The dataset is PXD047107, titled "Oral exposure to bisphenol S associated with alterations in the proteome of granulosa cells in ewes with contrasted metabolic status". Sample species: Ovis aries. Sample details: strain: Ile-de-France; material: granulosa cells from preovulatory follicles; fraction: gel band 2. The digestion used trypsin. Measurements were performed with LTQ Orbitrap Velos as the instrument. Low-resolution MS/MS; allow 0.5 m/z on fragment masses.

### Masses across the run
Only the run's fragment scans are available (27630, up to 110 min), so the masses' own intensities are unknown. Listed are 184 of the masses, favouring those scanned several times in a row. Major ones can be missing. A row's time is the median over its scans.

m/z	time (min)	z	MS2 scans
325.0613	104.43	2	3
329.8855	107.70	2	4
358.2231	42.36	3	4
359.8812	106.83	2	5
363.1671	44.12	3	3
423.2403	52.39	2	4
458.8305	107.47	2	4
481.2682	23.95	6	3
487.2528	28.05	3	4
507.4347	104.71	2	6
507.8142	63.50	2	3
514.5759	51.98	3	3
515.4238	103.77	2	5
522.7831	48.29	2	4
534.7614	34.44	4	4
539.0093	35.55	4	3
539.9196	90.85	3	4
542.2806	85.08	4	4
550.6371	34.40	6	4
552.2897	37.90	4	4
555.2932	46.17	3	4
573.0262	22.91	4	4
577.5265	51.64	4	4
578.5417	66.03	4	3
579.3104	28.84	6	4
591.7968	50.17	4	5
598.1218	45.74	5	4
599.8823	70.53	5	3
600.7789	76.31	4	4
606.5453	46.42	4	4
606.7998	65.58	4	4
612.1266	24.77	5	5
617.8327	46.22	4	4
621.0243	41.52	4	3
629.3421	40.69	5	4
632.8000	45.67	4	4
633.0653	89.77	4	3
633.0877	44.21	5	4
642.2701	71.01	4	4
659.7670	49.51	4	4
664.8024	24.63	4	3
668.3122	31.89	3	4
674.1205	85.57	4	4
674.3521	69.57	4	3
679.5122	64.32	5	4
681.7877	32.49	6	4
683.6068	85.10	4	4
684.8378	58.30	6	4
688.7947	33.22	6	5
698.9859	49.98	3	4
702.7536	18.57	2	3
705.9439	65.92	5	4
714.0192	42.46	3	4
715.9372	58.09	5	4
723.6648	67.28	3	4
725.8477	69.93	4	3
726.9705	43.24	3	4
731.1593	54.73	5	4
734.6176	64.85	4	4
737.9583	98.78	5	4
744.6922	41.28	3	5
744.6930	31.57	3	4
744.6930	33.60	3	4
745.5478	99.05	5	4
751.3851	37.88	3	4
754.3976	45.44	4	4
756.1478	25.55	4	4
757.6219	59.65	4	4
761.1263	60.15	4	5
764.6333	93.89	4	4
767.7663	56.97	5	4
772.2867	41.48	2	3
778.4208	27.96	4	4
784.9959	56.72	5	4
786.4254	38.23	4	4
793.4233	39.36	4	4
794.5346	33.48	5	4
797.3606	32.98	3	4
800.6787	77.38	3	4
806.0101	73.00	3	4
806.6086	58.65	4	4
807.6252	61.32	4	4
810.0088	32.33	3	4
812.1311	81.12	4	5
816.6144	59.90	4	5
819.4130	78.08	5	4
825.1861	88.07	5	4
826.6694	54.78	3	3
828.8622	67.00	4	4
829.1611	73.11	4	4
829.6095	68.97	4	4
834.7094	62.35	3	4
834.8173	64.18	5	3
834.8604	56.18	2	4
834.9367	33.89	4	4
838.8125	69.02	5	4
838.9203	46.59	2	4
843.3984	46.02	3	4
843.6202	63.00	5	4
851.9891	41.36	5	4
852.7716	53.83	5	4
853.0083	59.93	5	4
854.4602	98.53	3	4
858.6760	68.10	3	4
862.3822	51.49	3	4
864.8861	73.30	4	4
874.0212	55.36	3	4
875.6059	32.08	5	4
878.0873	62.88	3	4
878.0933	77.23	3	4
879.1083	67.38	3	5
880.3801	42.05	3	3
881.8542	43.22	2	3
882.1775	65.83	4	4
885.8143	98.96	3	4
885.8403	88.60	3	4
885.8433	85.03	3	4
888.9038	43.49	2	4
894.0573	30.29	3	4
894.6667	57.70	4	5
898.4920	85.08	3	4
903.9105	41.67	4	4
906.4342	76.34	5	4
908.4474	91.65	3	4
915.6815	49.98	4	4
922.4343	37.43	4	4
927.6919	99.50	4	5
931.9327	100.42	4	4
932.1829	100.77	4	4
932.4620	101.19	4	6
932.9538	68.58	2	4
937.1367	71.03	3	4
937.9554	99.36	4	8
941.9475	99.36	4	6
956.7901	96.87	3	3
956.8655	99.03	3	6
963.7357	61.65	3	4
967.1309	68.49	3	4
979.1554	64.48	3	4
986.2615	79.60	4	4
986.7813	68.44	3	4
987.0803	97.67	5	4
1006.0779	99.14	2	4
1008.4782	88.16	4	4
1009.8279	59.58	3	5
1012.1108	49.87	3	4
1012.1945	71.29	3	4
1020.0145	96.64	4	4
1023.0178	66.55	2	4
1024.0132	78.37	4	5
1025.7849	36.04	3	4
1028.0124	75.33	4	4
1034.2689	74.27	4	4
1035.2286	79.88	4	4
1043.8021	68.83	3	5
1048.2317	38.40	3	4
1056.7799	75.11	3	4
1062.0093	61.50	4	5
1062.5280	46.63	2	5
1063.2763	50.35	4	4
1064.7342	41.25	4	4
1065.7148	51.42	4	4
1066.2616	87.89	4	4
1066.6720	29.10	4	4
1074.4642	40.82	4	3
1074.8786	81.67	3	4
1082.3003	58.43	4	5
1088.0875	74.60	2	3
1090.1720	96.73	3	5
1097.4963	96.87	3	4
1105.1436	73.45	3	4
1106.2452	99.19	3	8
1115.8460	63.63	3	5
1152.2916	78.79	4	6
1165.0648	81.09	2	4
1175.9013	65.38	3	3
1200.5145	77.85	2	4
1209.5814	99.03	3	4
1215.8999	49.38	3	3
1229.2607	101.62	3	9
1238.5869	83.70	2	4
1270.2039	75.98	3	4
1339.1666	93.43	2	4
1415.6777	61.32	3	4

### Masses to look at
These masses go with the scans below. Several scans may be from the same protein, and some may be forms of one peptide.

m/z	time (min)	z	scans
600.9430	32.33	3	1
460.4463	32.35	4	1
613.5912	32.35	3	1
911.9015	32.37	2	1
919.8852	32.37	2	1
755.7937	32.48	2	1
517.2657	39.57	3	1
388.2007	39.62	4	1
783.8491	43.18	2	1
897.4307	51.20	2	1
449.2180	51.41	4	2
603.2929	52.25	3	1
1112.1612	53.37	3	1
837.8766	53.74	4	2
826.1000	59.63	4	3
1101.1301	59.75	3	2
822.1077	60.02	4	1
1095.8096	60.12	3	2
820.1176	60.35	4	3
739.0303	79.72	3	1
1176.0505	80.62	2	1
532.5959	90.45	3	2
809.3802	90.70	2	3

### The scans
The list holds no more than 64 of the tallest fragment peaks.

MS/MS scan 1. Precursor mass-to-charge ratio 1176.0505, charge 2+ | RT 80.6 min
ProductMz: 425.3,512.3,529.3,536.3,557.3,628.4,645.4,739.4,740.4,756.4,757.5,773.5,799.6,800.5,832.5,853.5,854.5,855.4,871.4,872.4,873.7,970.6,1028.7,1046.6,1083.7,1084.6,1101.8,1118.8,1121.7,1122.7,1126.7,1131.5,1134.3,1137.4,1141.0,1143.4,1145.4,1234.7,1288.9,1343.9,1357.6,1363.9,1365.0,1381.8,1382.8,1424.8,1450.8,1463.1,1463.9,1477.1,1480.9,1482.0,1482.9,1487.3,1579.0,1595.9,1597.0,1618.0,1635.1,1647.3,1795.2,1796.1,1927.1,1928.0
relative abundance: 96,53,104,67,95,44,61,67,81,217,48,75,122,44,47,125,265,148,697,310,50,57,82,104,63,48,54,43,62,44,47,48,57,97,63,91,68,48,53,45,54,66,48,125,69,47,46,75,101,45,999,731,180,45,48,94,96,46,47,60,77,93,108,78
Identified fragments: 425.3 y3 | 529.3 a4 | 536.3 y4-H2O | 557.3 b4 | 628.4 b5 | 739.4 b6-NH3 | 756.4 b6 | 757.5 b6 iso1 | 853.5 b7-H2O or y14-H2O 2+ | 854.5 b7-NH3 | 855.4 b7-NH3 iso1 | 871.4 b7 | 872.4 b7 iso1 | 970.6 b8 | 1028.7 y17-H2O 2+ | 1046.6 y8-H2O | 1121.7 y9 | 1122.7 y9 iso1 | 1234.7 y10 | 1357.6 b12-NH3 | 1363.9 y11-H2O | 1365.0 y11-H2O iso1 | 1381.8 y11 | 1382.8 y11 iso1 | 1480.9 y12 | 1482.0 y12 iso1 | 1595.9 y13 | 1597.0 y13 iso1 | 1927.1 b16
Shortlist:
1) NYQEAKDVFLGSFLYEYSR with a sodium ion in place of a proton (+21.982 Da) (unlocalised)	90%

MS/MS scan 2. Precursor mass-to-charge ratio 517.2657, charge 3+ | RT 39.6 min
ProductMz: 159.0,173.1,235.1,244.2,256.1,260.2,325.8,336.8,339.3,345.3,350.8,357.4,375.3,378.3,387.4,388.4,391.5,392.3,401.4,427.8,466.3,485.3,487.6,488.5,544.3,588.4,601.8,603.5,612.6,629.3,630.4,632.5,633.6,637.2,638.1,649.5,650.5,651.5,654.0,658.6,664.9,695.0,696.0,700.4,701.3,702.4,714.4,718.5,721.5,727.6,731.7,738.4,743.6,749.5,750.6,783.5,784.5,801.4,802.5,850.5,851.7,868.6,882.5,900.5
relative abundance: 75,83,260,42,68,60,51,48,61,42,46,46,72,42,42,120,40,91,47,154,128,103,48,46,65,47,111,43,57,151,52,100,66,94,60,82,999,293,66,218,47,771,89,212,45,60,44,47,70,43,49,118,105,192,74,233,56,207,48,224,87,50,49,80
Identified fragments: 235.1 b2 | 260.2 y2 | 325.8 y5 2+ | 350.8 b6 2+ | 375.3 y6 2+ | 388.4 y3 | 392.3 b7-H2O 2+ | 401.4 b7 2+ | 466.3 b4 | 485.3 y12 3+ or y4-H2O | 629.3 b5 | 630.4 b5 iso1 | 632.5 y5-H2O | 649.5 y11-H2O 2+ | 650.5 y5 | 651.5 y5 iso1 | 658.6 y11 2+ | 700.4 b6 | 701.3 b6 iso1 | 702.4 b12 2+ | 749.5 y6 | 750.6 y6 iso1 | 801.4 b7 | 802.5 b7 iso1 | 850.5 y7 | 900.5 b8
Shortlist:
1) PHAC(+57.02)YATVFDKLK	99%

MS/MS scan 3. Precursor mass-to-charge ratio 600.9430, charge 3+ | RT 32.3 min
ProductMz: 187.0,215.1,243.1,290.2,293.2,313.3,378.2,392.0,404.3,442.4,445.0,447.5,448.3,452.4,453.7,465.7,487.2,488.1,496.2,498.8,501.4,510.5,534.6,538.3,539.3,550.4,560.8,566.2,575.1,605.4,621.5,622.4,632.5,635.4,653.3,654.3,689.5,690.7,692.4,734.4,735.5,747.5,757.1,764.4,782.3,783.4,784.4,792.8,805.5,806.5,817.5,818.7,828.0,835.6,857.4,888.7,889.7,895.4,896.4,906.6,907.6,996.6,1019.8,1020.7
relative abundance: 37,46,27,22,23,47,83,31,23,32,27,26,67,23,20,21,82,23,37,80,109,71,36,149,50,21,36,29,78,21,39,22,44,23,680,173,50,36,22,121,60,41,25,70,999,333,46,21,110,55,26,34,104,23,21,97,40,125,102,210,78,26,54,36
Identified fragments: 313.3 b3 | 378.2 y3 | 442.4 b4 | 448.3 y7 2+ | 498.8 y8 2+ | 501.4 b9-H2O 2+ | 510.5 b9 2+ | 538.3 y4 | 539.3 y4 iso1 | 605.4 b5 | 632.5 b11 2+ | 653.3 y5 | 654.3 y5 iso1 | 734.4 b6 | 735.5 b6 iso1 | 782.3 y6 | 783.4 y6 iso1 | 805.5 b7 | 806.5 b7 iso1 | 828.0 b14 2+ | 895.4 y7 | 906.6 b8 | 907.6 b8 iso1 | 996.6 y8
Shortlist:
1) LAKEYEATLEDC(+57.02)C(+57.02)AK	99%

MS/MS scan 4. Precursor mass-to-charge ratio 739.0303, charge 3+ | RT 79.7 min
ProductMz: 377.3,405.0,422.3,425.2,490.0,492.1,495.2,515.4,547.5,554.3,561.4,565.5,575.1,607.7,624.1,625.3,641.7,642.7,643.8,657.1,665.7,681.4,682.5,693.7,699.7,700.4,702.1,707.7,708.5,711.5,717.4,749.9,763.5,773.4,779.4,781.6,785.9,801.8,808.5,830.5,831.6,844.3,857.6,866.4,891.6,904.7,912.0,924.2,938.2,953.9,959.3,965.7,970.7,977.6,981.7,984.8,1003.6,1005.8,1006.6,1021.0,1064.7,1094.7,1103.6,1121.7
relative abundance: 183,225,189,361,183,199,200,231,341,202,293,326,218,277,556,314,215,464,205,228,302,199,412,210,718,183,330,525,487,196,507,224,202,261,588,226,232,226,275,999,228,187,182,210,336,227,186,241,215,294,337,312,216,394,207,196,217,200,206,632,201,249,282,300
Identified fragments: 425.2 y3 | 554.3 y4 | 561.4 y9 2+ | 693.7 b12 2+ | 717.4 y5 | 749.9 b13 2+ | 830.5 y6 | 977.6 y7 or b16 2+ | 981.7 b8 | 1021.0 b17 2+ | 1064.7 y8 | 1094.7 b9 | 1121.7 y9
Shortlist:
1) YQEAKDVFLGSFLYEYSR	99%

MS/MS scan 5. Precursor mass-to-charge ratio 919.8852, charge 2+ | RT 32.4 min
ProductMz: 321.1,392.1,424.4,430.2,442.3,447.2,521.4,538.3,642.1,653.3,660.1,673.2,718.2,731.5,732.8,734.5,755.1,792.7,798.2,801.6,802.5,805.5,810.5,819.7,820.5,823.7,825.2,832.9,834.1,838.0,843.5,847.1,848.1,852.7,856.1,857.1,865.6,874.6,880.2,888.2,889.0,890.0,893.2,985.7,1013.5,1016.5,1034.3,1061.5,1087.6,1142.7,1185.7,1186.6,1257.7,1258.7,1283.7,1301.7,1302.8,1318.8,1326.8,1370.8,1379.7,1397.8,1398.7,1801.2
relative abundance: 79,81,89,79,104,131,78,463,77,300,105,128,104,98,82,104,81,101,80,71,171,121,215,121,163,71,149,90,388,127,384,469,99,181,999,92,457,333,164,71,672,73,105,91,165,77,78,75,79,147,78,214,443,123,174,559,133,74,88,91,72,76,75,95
Compared with scan 3, the neutral mass is about 37.95 Da heavier. Recurring here: that scan's b4, b6, b7, y4 and y5. Moved by the same mass, divided by the ion's charge: scan 3's b14 2+ to 847.1, y8 to 1034.3.
Identified fragments: 424.4 b4-H2O | 442.3 b4 | 538.3 y4 | 653.3 y5 | 731.5 b12 2+ | 734.5 b6 | 805.5 b7 | 847.1 b14 2+ | 1016.5 y8-H2O | 1034.3 y8 | 1087.6 y9-H2O | 1186.6 b10 | 1283.7 b11-H2O | 1301.7 b11 | 1302.8 b11 iso1 | 1379.7 y11-H2O
Shortlist:
1) LAKEYEATLEDC(+57.02)C(+57.02)AK + a calcium ion in place of two protons (+37.947 Da) (site open)	90%

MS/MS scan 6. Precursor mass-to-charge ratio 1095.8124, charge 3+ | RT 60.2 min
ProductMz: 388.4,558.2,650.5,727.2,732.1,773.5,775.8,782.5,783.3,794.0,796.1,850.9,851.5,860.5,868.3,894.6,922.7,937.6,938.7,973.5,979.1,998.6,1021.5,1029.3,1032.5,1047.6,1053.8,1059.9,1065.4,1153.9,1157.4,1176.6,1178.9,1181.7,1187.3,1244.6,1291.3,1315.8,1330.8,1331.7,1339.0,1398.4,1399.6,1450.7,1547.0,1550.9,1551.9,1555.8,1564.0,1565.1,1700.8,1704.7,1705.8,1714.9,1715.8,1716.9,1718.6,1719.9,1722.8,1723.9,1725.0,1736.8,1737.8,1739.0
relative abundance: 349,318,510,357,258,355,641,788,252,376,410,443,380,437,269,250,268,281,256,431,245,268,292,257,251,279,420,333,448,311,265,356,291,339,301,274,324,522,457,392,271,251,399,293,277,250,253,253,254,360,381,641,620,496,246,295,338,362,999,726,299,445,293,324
Identified fragments: 388.4 y3 | 650.5 y5 | 727.2 y12 2+ | 775.8 y13 2+ | 973.5 b8 | 998.6 y25 3+ | 1021.5 b17 2+ | 1157.4 y19 2+ | 1244.6 y10 | 1315.8 y11 | 1736.8 b14 | 1737.8 b14 iso1
Shortlist:
1) EYEATLEDC(+57.02)C(+57.02)AKEDPHAC(+57.02)YATVFDKLK with a sodium ion in place of a proton (+21.982 Da) (unlocalised)	40%

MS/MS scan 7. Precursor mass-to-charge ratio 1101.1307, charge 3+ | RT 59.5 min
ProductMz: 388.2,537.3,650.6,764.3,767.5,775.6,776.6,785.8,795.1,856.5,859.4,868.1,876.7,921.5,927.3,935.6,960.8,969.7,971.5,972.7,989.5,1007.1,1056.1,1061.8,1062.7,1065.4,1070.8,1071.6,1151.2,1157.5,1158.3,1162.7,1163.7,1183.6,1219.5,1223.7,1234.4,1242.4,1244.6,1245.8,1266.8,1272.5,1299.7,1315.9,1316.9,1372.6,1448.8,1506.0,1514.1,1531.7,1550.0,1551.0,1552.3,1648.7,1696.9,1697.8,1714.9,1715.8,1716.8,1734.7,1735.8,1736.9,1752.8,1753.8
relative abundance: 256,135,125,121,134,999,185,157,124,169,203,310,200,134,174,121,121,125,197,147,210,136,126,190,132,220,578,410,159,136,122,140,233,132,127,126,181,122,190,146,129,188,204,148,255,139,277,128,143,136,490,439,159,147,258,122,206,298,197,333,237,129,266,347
Identified fragments: 388.2 y3 | 650.6 y5 | 775.6 y13 2+ | 856.5 b7-H2O | 868.1 b14-H2O 2+ | 921.5 y8 | 971.5 b8-H2O | 972.7 b8-H2O iso1 | 989.5 b8 | 1157.5 y19 2+ | 1244.6 y10 | 1245.8 y10 iso1 | 1315.9 y11 | 1448.8 b24-H2O 2+ | 1550.0 y13 | 1551.0 y13 iso1 | 1734.7 b14-H2O | 1735.8 b14-H2O iso1 | 1752.8 b14 | 1753.8 b14 iso1
Shortlist:
1) EYEATLEDC(+57.02)C(+57.02)AKEDPHAC(+57.02)YATVFDKLK with a calcium ion in place of two protons (+37.947 Da); the site is not settled	40%

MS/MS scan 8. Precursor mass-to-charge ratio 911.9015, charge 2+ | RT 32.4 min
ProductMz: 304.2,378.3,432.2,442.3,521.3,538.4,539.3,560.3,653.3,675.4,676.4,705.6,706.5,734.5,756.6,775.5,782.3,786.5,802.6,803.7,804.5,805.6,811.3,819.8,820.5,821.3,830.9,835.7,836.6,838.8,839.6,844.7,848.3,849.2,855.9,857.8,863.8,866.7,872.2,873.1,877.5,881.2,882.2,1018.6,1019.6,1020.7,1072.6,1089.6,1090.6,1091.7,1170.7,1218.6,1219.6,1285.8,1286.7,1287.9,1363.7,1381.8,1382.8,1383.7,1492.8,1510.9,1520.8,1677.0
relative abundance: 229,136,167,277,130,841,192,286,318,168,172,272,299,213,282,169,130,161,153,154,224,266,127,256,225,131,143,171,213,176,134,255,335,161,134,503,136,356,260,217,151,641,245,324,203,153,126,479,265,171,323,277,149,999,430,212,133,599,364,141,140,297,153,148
Compared with scan 3, the neutral mass is about 21.98 Da heavier. Recurring here: scan 3's b4, b6, b7, y3, y4 and y5. Moved by the same mass: scan 3's y6 to 804.5, y8 to 1018.6.
Identified fragments: 378.3 y3 | 442.3 b4 | 521.3 y4-NH3 | 538.4 y4 | 539.3 y4 iso1 | 653.3 y5 | 706.5 a6 | 734.5 b6 | 803.7 b13 2+ | 804.5 y6 | 805.6 b7 | 1018.6 y8 | 1072.6 y9-NH3 | 1089.6 y9 | 1090.6 y9 iso1 | 1170.7 b10 | 1218.6 y10 | 1219.6 y10 iso1 | 1285.8 b11 | 1286.7 b11 iso1 | 1381.8 y11 | 1382.8 y11 iso1
Shortlist:
1) LAKEYEATLEDC(+57.02)C(+57.02)AK plus a sodium ion in place of a proton (+21.982 Da), site not determined	90%

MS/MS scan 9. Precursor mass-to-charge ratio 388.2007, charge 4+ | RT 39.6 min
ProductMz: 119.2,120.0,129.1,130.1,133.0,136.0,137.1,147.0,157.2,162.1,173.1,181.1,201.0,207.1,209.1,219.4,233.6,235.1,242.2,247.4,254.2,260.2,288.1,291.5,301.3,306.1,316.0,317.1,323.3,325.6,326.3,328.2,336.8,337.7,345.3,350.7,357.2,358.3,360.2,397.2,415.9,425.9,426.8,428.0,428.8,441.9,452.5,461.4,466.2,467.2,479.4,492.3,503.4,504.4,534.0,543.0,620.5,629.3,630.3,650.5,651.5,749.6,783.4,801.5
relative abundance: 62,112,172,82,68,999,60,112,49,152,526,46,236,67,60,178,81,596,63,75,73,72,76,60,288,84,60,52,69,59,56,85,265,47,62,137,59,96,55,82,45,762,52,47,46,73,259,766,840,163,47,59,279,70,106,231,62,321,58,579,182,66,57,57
The same neutral mass as scan 2, at another charge and at about the same time. The peaks in common include scan 2's b2, b4, b5, b6 2+, b7, y2, y5 and y6.
Identified fragments: 120.0 Imm-F | 129.1 y1-H2O | 136.0 Imm-Y | 147.0 y1 | 207.1 a2 | 233.6 b4 2+ | 235.1 b2 | 242.2 y2-H2O | 260.2 y2 | 306.1 b3 | 350.7 b6 2+ | 425.9 y7 2+ | 452.5 y8-H2O 2+ | 461.4 y8 2+ | 466.2 b4 | 467.2 b4 iso1 | 503.4 y4 | 504.4 y4 iso1 | 534.0 y9-H2O 2+ | 543.0 y9 2+ | 629.3 b5 | 630.3 b5 iso1 | 650.5 y5 | 651.5 y5 iso1 | 749.6 y6 | 801.5 b7
Shortlist:
1) PHAC(+57.02)YATVFDKLK	99%

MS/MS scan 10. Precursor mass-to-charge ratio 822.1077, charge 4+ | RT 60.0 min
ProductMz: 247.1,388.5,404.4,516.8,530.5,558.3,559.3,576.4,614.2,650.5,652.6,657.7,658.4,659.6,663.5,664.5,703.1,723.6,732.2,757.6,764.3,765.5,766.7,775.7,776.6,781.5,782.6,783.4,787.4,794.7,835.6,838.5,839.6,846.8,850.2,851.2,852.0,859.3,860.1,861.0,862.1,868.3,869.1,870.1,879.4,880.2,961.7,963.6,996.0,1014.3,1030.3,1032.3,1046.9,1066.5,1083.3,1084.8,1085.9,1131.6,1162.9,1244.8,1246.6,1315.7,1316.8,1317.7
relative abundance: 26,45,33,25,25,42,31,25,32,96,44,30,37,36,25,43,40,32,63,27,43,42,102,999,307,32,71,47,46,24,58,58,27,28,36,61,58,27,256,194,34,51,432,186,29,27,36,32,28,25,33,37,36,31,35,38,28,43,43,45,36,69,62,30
Identified fragments: 388.5 y3 | 576.4 b5-H2O | 650.5 y5 | 766.7 y13-H2O 2+ | 775.7 y13 2+ | 860.1 b14-H2O 2+ | 869.1 b14 2+ | 961.7 y16 2+ | 1084.8 y9 | 1085.9 y9 iso1 | 1244.8 y10 | 1315.7 y11 | 1316.8 y11 iso1
Shortlist:
1) EYEATLEDC(+57.02)C(+57.02)AKEDPHAC(+57.02)YATVFDKLK with a sodium ion in place of a proton (+21.982 Da) (unlocalised)	40%

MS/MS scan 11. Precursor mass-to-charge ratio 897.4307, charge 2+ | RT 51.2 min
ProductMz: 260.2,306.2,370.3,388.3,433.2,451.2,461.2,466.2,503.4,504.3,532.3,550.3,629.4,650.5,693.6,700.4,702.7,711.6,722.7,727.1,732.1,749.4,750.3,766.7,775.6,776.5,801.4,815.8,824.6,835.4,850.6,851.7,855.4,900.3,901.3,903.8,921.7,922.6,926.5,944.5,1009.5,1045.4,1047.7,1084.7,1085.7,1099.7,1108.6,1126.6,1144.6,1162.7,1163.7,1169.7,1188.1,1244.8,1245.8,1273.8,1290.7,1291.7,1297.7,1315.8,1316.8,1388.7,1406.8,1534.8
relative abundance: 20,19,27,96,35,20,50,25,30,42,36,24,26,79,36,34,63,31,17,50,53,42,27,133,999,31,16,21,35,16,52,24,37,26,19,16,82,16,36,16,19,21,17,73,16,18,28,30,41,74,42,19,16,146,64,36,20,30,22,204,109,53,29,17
Against scan 2, the neutral mass is about 244.07 Da heavier. Shared peaks include that scan's y2, y3, y5 and y7. Moved by the same mass: scan 2's b6 to 944.5 (b8 here), b7 to 1045.4 (b9 here), b8 to 1144.6 (b10 here).
Identified fragments: 260.2 y2 | 388.3 y3 | 451.2 a4 | 461.2 b4-H2O | 503.4 y4 | 532.3 b5-H2O | 550.3 b5 | 650.5 y5 | 727.1 y12 2+ | 766.7 y13-H2O 2+ | 775.6 y13 2+ | 850.6 y7 | 851.7 y7 iso1 | 855.4 b7-H2O | 921.7 y8 | 922.6 y8 iso1 | 926.5 b8-H2O | 944.5 b8 | 1045.4 b9 | 1084.7 y9 | 1085.7 y9 iso1 | 1126.6 b10-H2O | 1144.6 b10 | 1244.8 y10 | 1245.8 y10 iso1 | 1273.8 b11-H2O | 1291.7 b11 | 1297.7 y11-H2O | 1315.8 y11 | 1316.8 y11 iso1 | 1388.7 b12-H2O | 1406.8 b12 | 1534.8 b13
Shortlist:
1) EDPHAC(+57.02)YATVFDKLK	99%

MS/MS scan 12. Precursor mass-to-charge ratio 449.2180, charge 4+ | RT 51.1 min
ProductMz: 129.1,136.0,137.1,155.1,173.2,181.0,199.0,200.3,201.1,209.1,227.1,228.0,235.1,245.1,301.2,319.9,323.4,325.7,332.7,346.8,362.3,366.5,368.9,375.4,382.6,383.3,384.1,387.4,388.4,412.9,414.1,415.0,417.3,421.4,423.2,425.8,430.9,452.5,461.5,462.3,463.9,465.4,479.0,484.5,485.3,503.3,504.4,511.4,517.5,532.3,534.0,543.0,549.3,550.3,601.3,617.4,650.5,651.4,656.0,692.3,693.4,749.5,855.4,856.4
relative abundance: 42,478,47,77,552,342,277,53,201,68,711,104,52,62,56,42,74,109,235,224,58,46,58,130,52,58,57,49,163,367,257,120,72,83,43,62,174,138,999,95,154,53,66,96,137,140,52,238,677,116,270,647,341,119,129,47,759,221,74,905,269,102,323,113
The same neutral mass as scan 11, at another charge and at about the same time. Recurring here: scan 11's y3, y4 and y5.
Identified fragments: 129.1 y1-H2O | 136.0 Imm-Y | 227.1 b2-H2O | 245.1 b2 | 325.7 y5 2+ | 375.4 y6 2+ | 388.4 y3 | 425.8 y7 2+ | 452.5 y8-H2O 2+ | 461.5 y8 2+ | 463.9 b8-H2O 2+ | 485.3 y4-H2O or y12 3+ | 503.3 y4 | 504.4 y4 iso1 | 517.5 y13 3+ | 532.3 b5-H2O | 534.0 y9-H2O 2+ | 543.0 y9 2+ | 650.5 y5 | 651.4 y5 iso1 | 692.3 b6-H2O | 693.4 b6-H2O iso1 | 749.5 y6
Shortlist:
1) EDPHAC(+57.02)YATVFDKLK	99%

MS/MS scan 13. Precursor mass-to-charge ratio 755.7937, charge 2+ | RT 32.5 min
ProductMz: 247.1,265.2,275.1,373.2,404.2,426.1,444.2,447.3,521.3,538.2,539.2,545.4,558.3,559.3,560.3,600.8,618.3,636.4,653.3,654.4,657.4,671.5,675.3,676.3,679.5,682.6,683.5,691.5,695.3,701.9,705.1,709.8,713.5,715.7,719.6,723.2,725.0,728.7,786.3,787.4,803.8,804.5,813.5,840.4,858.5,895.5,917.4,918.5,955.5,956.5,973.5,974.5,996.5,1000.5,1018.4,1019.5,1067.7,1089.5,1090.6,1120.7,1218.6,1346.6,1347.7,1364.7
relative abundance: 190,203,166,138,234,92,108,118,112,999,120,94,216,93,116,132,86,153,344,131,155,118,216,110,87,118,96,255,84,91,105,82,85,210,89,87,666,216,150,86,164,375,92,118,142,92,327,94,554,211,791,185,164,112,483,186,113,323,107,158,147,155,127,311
Relative to scan 8, the neutral mass is about 312.22 Da lighter. Shared peaks include scan 8's y4, y5, y6, y8, y9 and y10. Moved by the same mass: scan 8's b10 to 858.5 (b7 here), b11 to 973.5 (b8 here).
Identified fragments: 265.2 a2 | 275.1 b2-H2O | 404.2 b3-H2O | 538.2 y4 | 539.2 y4 iso1 | 545.4 y9 2+ | 653.3 y5 | 654.4 y5 iso1 | 691.5 y11 2+ | 786.3 y6-H2O | 787.4 y6-H2O iso1 | 804.5 y6 | 840.4 b7-H2O | 858.5 b7 | 917.4 y7 | 918.5 y7 iso1 | 955.5 b8-H2O | 956.5 b8-H2O iso1 | 973.5 b8 | 974.5 b8 iso1 | 1018.4 y8 | 1019.5 y8 iso1 | 1089.5 y9 | 1090.6 y9 iso1 | 1218.6 y10
Shortlist:
1) EYEATLEDC(+57.02)C(+57.02)AK with a sodium ion in place of a proton (+21.982 Da) (unlocalised)	90%

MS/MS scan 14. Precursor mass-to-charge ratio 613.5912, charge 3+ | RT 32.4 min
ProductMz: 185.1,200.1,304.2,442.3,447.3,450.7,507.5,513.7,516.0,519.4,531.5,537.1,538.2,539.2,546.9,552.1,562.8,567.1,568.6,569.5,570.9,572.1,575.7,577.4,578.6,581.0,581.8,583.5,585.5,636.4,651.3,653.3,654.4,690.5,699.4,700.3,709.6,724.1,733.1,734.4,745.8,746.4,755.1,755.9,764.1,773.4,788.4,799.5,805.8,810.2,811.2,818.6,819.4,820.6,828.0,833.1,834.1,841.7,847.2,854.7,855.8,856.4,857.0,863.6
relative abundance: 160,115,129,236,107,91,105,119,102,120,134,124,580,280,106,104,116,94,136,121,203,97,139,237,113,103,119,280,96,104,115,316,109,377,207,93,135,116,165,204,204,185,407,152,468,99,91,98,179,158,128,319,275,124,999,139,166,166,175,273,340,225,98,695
Same neutral mass as scan 5, at another charge and at about the same time. The peaks in common include scan 5's b4, b6, y4 and y5.
Identified fragments: 185.1 b2 | 442.3 b4 | 538.2 y4 | 539.2 y4 iso1 | 651.3 b11 2+ | 653.3 y5 | 654.4 y5 iso1 | 699.4 y11 2+ | 734.4 b6 | 764.1 y12 2+ | 828.0 y13 2+ | 863.6 y14 2+
Shortlist:
1) LAKEYEATLEDC(+57.02)C(+57.02)AK + a calcium ion in place of two protons (+37.947 Da) (site open)	90%

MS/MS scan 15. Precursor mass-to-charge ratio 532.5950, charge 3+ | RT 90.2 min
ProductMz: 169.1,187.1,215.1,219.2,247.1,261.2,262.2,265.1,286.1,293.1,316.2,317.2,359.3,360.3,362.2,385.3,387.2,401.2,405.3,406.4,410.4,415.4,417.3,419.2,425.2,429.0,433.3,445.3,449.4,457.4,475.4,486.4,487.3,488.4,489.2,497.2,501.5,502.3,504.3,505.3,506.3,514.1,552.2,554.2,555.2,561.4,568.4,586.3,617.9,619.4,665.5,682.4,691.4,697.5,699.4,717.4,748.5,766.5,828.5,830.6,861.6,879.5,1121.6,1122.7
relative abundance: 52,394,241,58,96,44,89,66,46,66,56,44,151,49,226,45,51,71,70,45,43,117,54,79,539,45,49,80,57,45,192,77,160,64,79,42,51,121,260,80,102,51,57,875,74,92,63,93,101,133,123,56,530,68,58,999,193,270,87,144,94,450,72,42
Relative to scan 4, this peptide measures about 619.31 Da lighter. Shared peaks include that scan's y3, y4, y5, y6, y9 and y9 2+. Shifted by that mass: scan 4's b8 to 362.2 (b3 here), b9 to 475.4 (b4 here).
Identified fragments: 187.1 a2 | 215.1 b2 | 262.2 y2 | 359.3 y5 2+ | 362.2 b3 | 425.2 y3 | 457.4 b4-H2O | 475.4 b4 | 489.2 y7 2+ | 504.3 a5 | 554.2 y4 | 555.2 y4 iso1 | 561.4 y9 2+ | 586.3 b10 2+ | 617.9 y10 2+ | 619.4 b6 | 691.4 y11 2+ | 699.4 y5-H2O | 717.4 y5 | 748.5 b7-H2O | 766.5 b7 | 830.6 y6 | 861.6 b8-H2O | 879.5 b8 | 1121.6 y9 | 1122.7 y9 iso1
Shortlist:
1) DVFLGSFLYEYSR	99%

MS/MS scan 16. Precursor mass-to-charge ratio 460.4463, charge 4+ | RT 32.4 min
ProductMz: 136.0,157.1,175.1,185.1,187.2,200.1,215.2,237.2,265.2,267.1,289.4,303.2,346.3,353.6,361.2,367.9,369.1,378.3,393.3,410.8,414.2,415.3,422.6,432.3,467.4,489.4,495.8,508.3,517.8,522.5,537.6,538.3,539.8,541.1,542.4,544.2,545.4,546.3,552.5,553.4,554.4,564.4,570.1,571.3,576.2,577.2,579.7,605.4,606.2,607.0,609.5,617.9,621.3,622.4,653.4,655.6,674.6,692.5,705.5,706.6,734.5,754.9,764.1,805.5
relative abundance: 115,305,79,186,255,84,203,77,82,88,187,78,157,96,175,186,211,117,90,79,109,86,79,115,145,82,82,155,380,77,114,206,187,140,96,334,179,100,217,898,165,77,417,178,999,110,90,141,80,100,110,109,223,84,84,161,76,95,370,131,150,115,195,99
Same neutral mass as scan 5, in a different charge state and at about the same time. A modification may sit on another residue here, which would move the fragments between the two sites. Shared peaks include that scan's b6, b7 and y4.
Identified fragments: 136.0 Imm-Y | 157.1 a2 or b3 2+ | 185.1 b2 | 303.2 b5 2+ | 346.3 y5 2+ | 367.9 b6 2+ | 378.3 y3 | 410.8 y6 2+ | 467.4 y7 2+ | 517.8 y8 2+ | 538.3 y4 | 544.2 y9-H2O 2+ | 553.4 y9 2+ | 576.2 y14 3+ | 605.4 b5 | 617.9 y10 2+ | 734.5 b6 | 764.1 y12 2+ | 805.5 b7
Shortlist:
1) LAKEYEATLEDC(+57.02)C(+57.02)AK with a calcium ion in place of two protons (+37.947 Da); the site is not settled	90%

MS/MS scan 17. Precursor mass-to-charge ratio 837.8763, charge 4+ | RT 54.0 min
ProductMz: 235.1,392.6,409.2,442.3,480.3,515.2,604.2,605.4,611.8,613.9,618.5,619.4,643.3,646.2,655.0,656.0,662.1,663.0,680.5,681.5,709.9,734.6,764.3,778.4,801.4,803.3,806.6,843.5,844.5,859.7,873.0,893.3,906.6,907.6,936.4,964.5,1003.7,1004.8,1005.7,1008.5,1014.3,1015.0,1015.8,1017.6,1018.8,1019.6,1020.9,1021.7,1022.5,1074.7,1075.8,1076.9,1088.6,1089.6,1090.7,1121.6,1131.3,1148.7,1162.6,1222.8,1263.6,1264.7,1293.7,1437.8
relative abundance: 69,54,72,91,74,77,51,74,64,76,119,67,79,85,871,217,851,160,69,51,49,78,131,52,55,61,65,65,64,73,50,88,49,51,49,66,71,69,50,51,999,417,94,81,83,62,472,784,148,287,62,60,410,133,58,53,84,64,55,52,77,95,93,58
Against scan 3, this peptide measures about 1547.67 Da heavier. The peaks in common include that scan's b4, b5, b6 and b8.
Identified fragments: 409.2 y3 | 442.3 b4 | 605.4 b5 | 655.0 y11 2+ | 680.5 y6 | 734.6 b6 | 843.5 y7 | 906.6 b8 | 1003.7 y8 | 1020.9 b17 2+ | 1074.7 y9 | 1075.8 y9 iso1 | 1148.7 b10 | 1437.8 b12
Shortlist:
1) LAKEYEATLEDC(+71.04)C(+57.02)AKEDPHAC(+57.02)YATVFDK	65%

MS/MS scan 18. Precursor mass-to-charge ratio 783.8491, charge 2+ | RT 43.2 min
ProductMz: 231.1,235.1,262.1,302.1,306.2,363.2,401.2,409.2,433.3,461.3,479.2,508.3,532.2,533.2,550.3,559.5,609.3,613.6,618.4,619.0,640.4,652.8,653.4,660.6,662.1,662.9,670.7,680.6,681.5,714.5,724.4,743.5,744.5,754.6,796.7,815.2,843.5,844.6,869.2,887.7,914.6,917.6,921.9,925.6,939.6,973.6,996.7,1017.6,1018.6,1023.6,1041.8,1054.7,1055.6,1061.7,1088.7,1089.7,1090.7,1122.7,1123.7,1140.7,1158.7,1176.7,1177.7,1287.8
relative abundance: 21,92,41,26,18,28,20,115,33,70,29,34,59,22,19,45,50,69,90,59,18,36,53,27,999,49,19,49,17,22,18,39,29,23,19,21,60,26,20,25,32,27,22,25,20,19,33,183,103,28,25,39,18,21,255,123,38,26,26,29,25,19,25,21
Relative to scan 11, this peptide measures about 227.16 Da lighter. Shared peaks include scan 11's b5. Shifted by that mass, divided by the ion's charge: that scan's y10 to 1017.6 (y8 here), y11 to 1088.7 (y9 here), y12 2+ to 613.6 (y10 2+ here), y13 2+ to 662.1 (y11 2+ here).
Identified fragments: 262.1 y2 | 409.2 y3 | 461.3 b4-H2O | 479.2 b4 | 508.3 y4 | 532.2 b5-H2O | 533.2 b5-H2O iso1 | 550.3 b5 | 609.3 y5 | 613.6 y10 2+ | 662.1 y11 2+ | 843.5 y7 | 844.6 y7 iso1 | 1017.6 y8 | 1018.6 y8 iso1 | 1088.7 y9 | 1089.7 y9 iso1 | 1158.7 b10
Shortlist:
1) EDPHAC(+71.04)YATVFDK	90%

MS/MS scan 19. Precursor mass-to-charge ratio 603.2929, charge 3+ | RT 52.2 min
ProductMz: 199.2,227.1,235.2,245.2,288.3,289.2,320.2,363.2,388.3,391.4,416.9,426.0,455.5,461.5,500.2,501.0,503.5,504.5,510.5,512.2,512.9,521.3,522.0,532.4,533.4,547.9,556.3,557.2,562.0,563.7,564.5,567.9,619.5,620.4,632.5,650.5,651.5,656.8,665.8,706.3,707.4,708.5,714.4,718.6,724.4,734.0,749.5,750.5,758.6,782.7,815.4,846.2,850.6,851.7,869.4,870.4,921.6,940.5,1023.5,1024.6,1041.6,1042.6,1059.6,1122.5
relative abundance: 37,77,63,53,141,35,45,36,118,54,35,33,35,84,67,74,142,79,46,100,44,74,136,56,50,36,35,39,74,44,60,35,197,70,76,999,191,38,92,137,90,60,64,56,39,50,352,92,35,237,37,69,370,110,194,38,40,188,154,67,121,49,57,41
Relative to scan 11, the neutral mass is about 14.01 Da heavier. Recurring here: scan 11's y3, y4, y5, y7 and y8. Shifted by that mass, divided by the ion's charge: that scan's b9 to 1059.6, y12 2+ to 734.0, y13 2+ to 782.7.
Identified fragments: 227.1 b2-H2O | 245.2 b2 | 388.3 y3 | 426.0 y7 2+ | 461.5 y8 2+ | 503.5 y4 | 632.5 y5-H2O | 650.5 y5 | 651.5 y5 iso1 | 665.8 y11 2+ | 706.3 b6-H2O | 724.4 b6 | 734.0 y12 2+ | 749.5 y6 | 750.5 y6 iso1 | 782.7 y13 2+ | 850.6 y7 | 851.7 y7 iso1 | 869.4 b7-H2O | 870.4 b7-H2O iso1 | 921.6 y8 | 940.5 b8-H2O | 1041.6 b9-H2O | 1042.6 b9-H2O iso1 | 1059.6 b9
Shortlist:
1) EDPHAC(+71.04)YATVFDKLK	75%

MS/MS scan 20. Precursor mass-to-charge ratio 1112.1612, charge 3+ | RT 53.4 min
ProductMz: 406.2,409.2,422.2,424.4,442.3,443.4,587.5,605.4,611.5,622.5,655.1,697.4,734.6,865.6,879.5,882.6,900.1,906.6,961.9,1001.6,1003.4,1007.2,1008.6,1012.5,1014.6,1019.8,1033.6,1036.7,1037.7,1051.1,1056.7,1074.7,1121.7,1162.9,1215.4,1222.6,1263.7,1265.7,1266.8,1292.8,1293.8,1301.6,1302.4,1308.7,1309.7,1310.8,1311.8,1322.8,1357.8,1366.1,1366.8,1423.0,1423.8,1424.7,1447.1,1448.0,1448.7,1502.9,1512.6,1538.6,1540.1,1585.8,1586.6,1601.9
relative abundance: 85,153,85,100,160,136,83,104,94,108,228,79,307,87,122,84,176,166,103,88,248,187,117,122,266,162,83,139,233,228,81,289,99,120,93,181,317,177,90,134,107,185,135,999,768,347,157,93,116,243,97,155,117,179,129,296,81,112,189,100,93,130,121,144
Compared with scan 3, this peptide measures about 1533.65 Da heavier. The peaks in common include scan 3's b4, b5, b6 and b8. Shifted by that mass, divided by the ion's charge: that scan's y7 2+ to 1215.4 (y20 2+ here), y8 2+ to 1265.7 (y21 2+ here).
Identified fragments: 409.2 y3 | 442.3 b4 | 587.5 b5-H2O | 605.4 b5 | 655.1 y11 2+ | 734.6 b6 | 906.6 b8 | 1001.6 b9-H2O | 1003.4 y8 | 1036.7 y17 2+ | 1051.1 y26 3+ | 1074.7 y9 | 1215.4 y20 2+ | 1263.7 b11 | 1265.7 y21 2+ | 1308.7 y11 | 1309.7 y11 iso1 | 1366.1 y23 2+ | 1447.1 y24 2+ | 1585.8 b27-H2O 2+
Shortlist:
1) LAKEYEATLEDC(+57.02)C(+57.02)AKEDPHAC(+57.02)YATVFDK	90%

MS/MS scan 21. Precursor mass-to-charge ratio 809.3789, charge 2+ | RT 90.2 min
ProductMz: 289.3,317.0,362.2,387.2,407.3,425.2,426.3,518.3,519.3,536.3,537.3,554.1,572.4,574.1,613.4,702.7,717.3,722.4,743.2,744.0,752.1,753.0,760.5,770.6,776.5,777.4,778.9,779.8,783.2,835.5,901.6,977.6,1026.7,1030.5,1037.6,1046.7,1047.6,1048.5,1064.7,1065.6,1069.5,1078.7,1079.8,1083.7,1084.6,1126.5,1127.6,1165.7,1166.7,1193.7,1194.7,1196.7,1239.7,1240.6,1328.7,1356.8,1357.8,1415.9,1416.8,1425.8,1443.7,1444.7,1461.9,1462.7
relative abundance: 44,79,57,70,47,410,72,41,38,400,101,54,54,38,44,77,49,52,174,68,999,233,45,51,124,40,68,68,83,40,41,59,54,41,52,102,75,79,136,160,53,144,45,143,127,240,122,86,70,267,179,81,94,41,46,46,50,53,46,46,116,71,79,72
Identified fragments: none
Shortlist: unassigned

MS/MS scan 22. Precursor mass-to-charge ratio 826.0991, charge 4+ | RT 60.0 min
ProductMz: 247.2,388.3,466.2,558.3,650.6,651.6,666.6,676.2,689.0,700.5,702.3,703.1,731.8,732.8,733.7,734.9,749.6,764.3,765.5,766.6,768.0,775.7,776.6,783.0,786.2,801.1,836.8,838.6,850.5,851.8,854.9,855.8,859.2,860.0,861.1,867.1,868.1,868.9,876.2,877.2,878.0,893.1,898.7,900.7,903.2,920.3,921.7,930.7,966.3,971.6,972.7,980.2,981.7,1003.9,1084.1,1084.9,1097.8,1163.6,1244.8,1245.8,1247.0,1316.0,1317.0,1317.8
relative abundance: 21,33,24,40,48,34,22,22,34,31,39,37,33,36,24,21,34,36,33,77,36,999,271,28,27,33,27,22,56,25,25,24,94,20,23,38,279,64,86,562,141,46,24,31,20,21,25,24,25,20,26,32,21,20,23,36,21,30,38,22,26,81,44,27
Compared with scan 11, the neutral mass is about 1507.52 Da heavier. Recurring here: that scan's y3, y5, y8, y9, y10, y11 and y13 2+.
Identified fragments: 388.3 y3 | 650.6 y5 | 749.6 y6 | 775.7 y13 2+ | 868.1 b14-H2O 2+ | 877.2 b14 2+ | 921.7 y8 | 1084.9 y9 | 1244.8 y10 | 1245.8 y10 iso1 | 1316.0 y11 | 1317.0 y11 iso1
Shortlist:
1) EYEATLEDC(+57.02)C(+57.02)AKEDPHAC(+57.02)YATVFDKLK with a calcium ion in place of two protons (+37.947 Da) (unlocalised)	90%

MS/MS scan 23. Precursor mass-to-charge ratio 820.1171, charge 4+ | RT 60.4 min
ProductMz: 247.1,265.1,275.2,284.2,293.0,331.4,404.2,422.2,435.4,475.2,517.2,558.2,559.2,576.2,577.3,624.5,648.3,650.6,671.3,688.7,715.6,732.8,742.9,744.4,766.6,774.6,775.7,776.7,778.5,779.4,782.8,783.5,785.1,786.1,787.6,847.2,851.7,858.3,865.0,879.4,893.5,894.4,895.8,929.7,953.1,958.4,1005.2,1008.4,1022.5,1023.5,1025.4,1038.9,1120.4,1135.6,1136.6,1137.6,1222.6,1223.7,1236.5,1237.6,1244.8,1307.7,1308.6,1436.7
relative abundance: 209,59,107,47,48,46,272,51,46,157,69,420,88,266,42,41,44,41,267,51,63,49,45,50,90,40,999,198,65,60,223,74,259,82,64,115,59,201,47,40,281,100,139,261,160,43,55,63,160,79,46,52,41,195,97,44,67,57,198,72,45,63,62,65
Identified fragments: none
Shortlist: unidentified

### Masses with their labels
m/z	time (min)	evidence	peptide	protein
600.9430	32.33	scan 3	LAKEYEATLEDC(+57.02)C(+57.02)AK	ALB
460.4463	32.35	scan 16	LAKEYEATLEDC(+57.02)C(+57.02)AK and a calcium ion in place of two protons (+37.947 Da), position not fixed by the fragments	ALB
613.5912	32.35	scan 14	LAKEYEATLEDC(+57.02)C(+57.02)AK with a calcium ion in place of two protons (+37.947 Da); the site is not settled	ALB
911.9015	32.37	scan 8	LAKEYEATLEDC(+57.02)C(+57.02)AK with a sodium ion in place of a proton (+21.982 Da); the site is not settled	ALB
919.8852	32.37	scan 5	LAKEYEATLEDC(+57.02)C(+57.02)AK with a calcium ion in place of two protons (+37.947 Da); the site is not settled	ALB
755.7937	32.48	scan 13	EYEATLEDC(+57.02)C(+57.02)AK plus a sodium ion in place of a proton (+21.982 Da), site not determined	ALB
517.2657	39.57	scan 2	PHAC(+57.02)YATVFDKLK	ALB
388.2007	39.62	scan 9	PHAC(+57.02)YATVFDKLK	ALB
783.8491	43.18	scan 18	EDPHAC(+71.04)YATVFDK	ALB
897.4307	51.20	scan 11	EDPHAC(+57.02)YATVFDKLK	ALB
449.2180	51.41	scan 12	EDPHAC(+57.02)YATVFDKLK	ALB
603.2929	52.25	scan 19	EDPHAC(+71.04)YATVFDKLK (uncertain)	ALB, if the peptide is right
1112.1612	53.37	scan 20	LAKEYEATLEDC(+57.02)C(+57.02)AKEDPHAC(+57.02)YATVFDK	ALB
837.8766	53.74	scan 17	LAKEYEATLEDC(+71.04)C(+57.02)AKEDPHAC(+57.02)YATVFDK (uncertain)	ALB, if the peptide is right
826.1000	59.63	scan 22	EYEATLEDC(+57.02)C(+57.02)AKEDPHAC(+57.02)YATVFDKLK + a calcium ion in place of two protons (+37.947 Da) (site open)	ALB
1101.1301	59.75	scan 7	EYEATLEDC(+57.02)C(+57.02)AKEDPHAC(+57.02)YATVFDKLK, carrying a calcium ion in place of two protons (+37.947 Da) at an undetermined site (only a guess)	ALB, if the peptide is right
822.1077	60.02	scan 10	EYEATLEDC(+57.02)C(+57.02)AKEDPHAC(+57.02)YATVFDKLK with a sodium ion in place of a proton (+21.982 Da); the site is not settled (only a guess)	ALB, if the peptide is right
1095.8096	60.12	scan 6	EYEATLEDC(+57.02)C(+57.02)AKEDPHAC(+57.02)YATVFDKLK, carrying a sodium ion in place of a proton (+21.982 Da) at an undetermined site (only a guess)	ALB, if the peptide is right
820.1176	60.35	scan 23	no label	-
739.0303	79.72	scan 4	YQEAKDVFLGSFLYEYSR	ALB
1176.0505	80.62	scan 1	NYQEAKDVFLGSFLYEYSR plus a sodium ion in place of a proton (+21.982 Da), site not determined	ALB
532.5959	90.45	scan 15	DVFLGSFLYEYSR	ALB
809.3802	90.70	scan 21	no label	-

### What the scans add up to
- Scans 1, 2, 3, 4, 5, 8, 9, 11, 12, 13, 14, 15, 16, 18, 20 and 22: 10 peptides of Albumin (ALB, P14639). These scans cover residues 341-359 and 372-401 of its 607 residues. Scans 6, 7, 10, 17 and 19 may belong here too.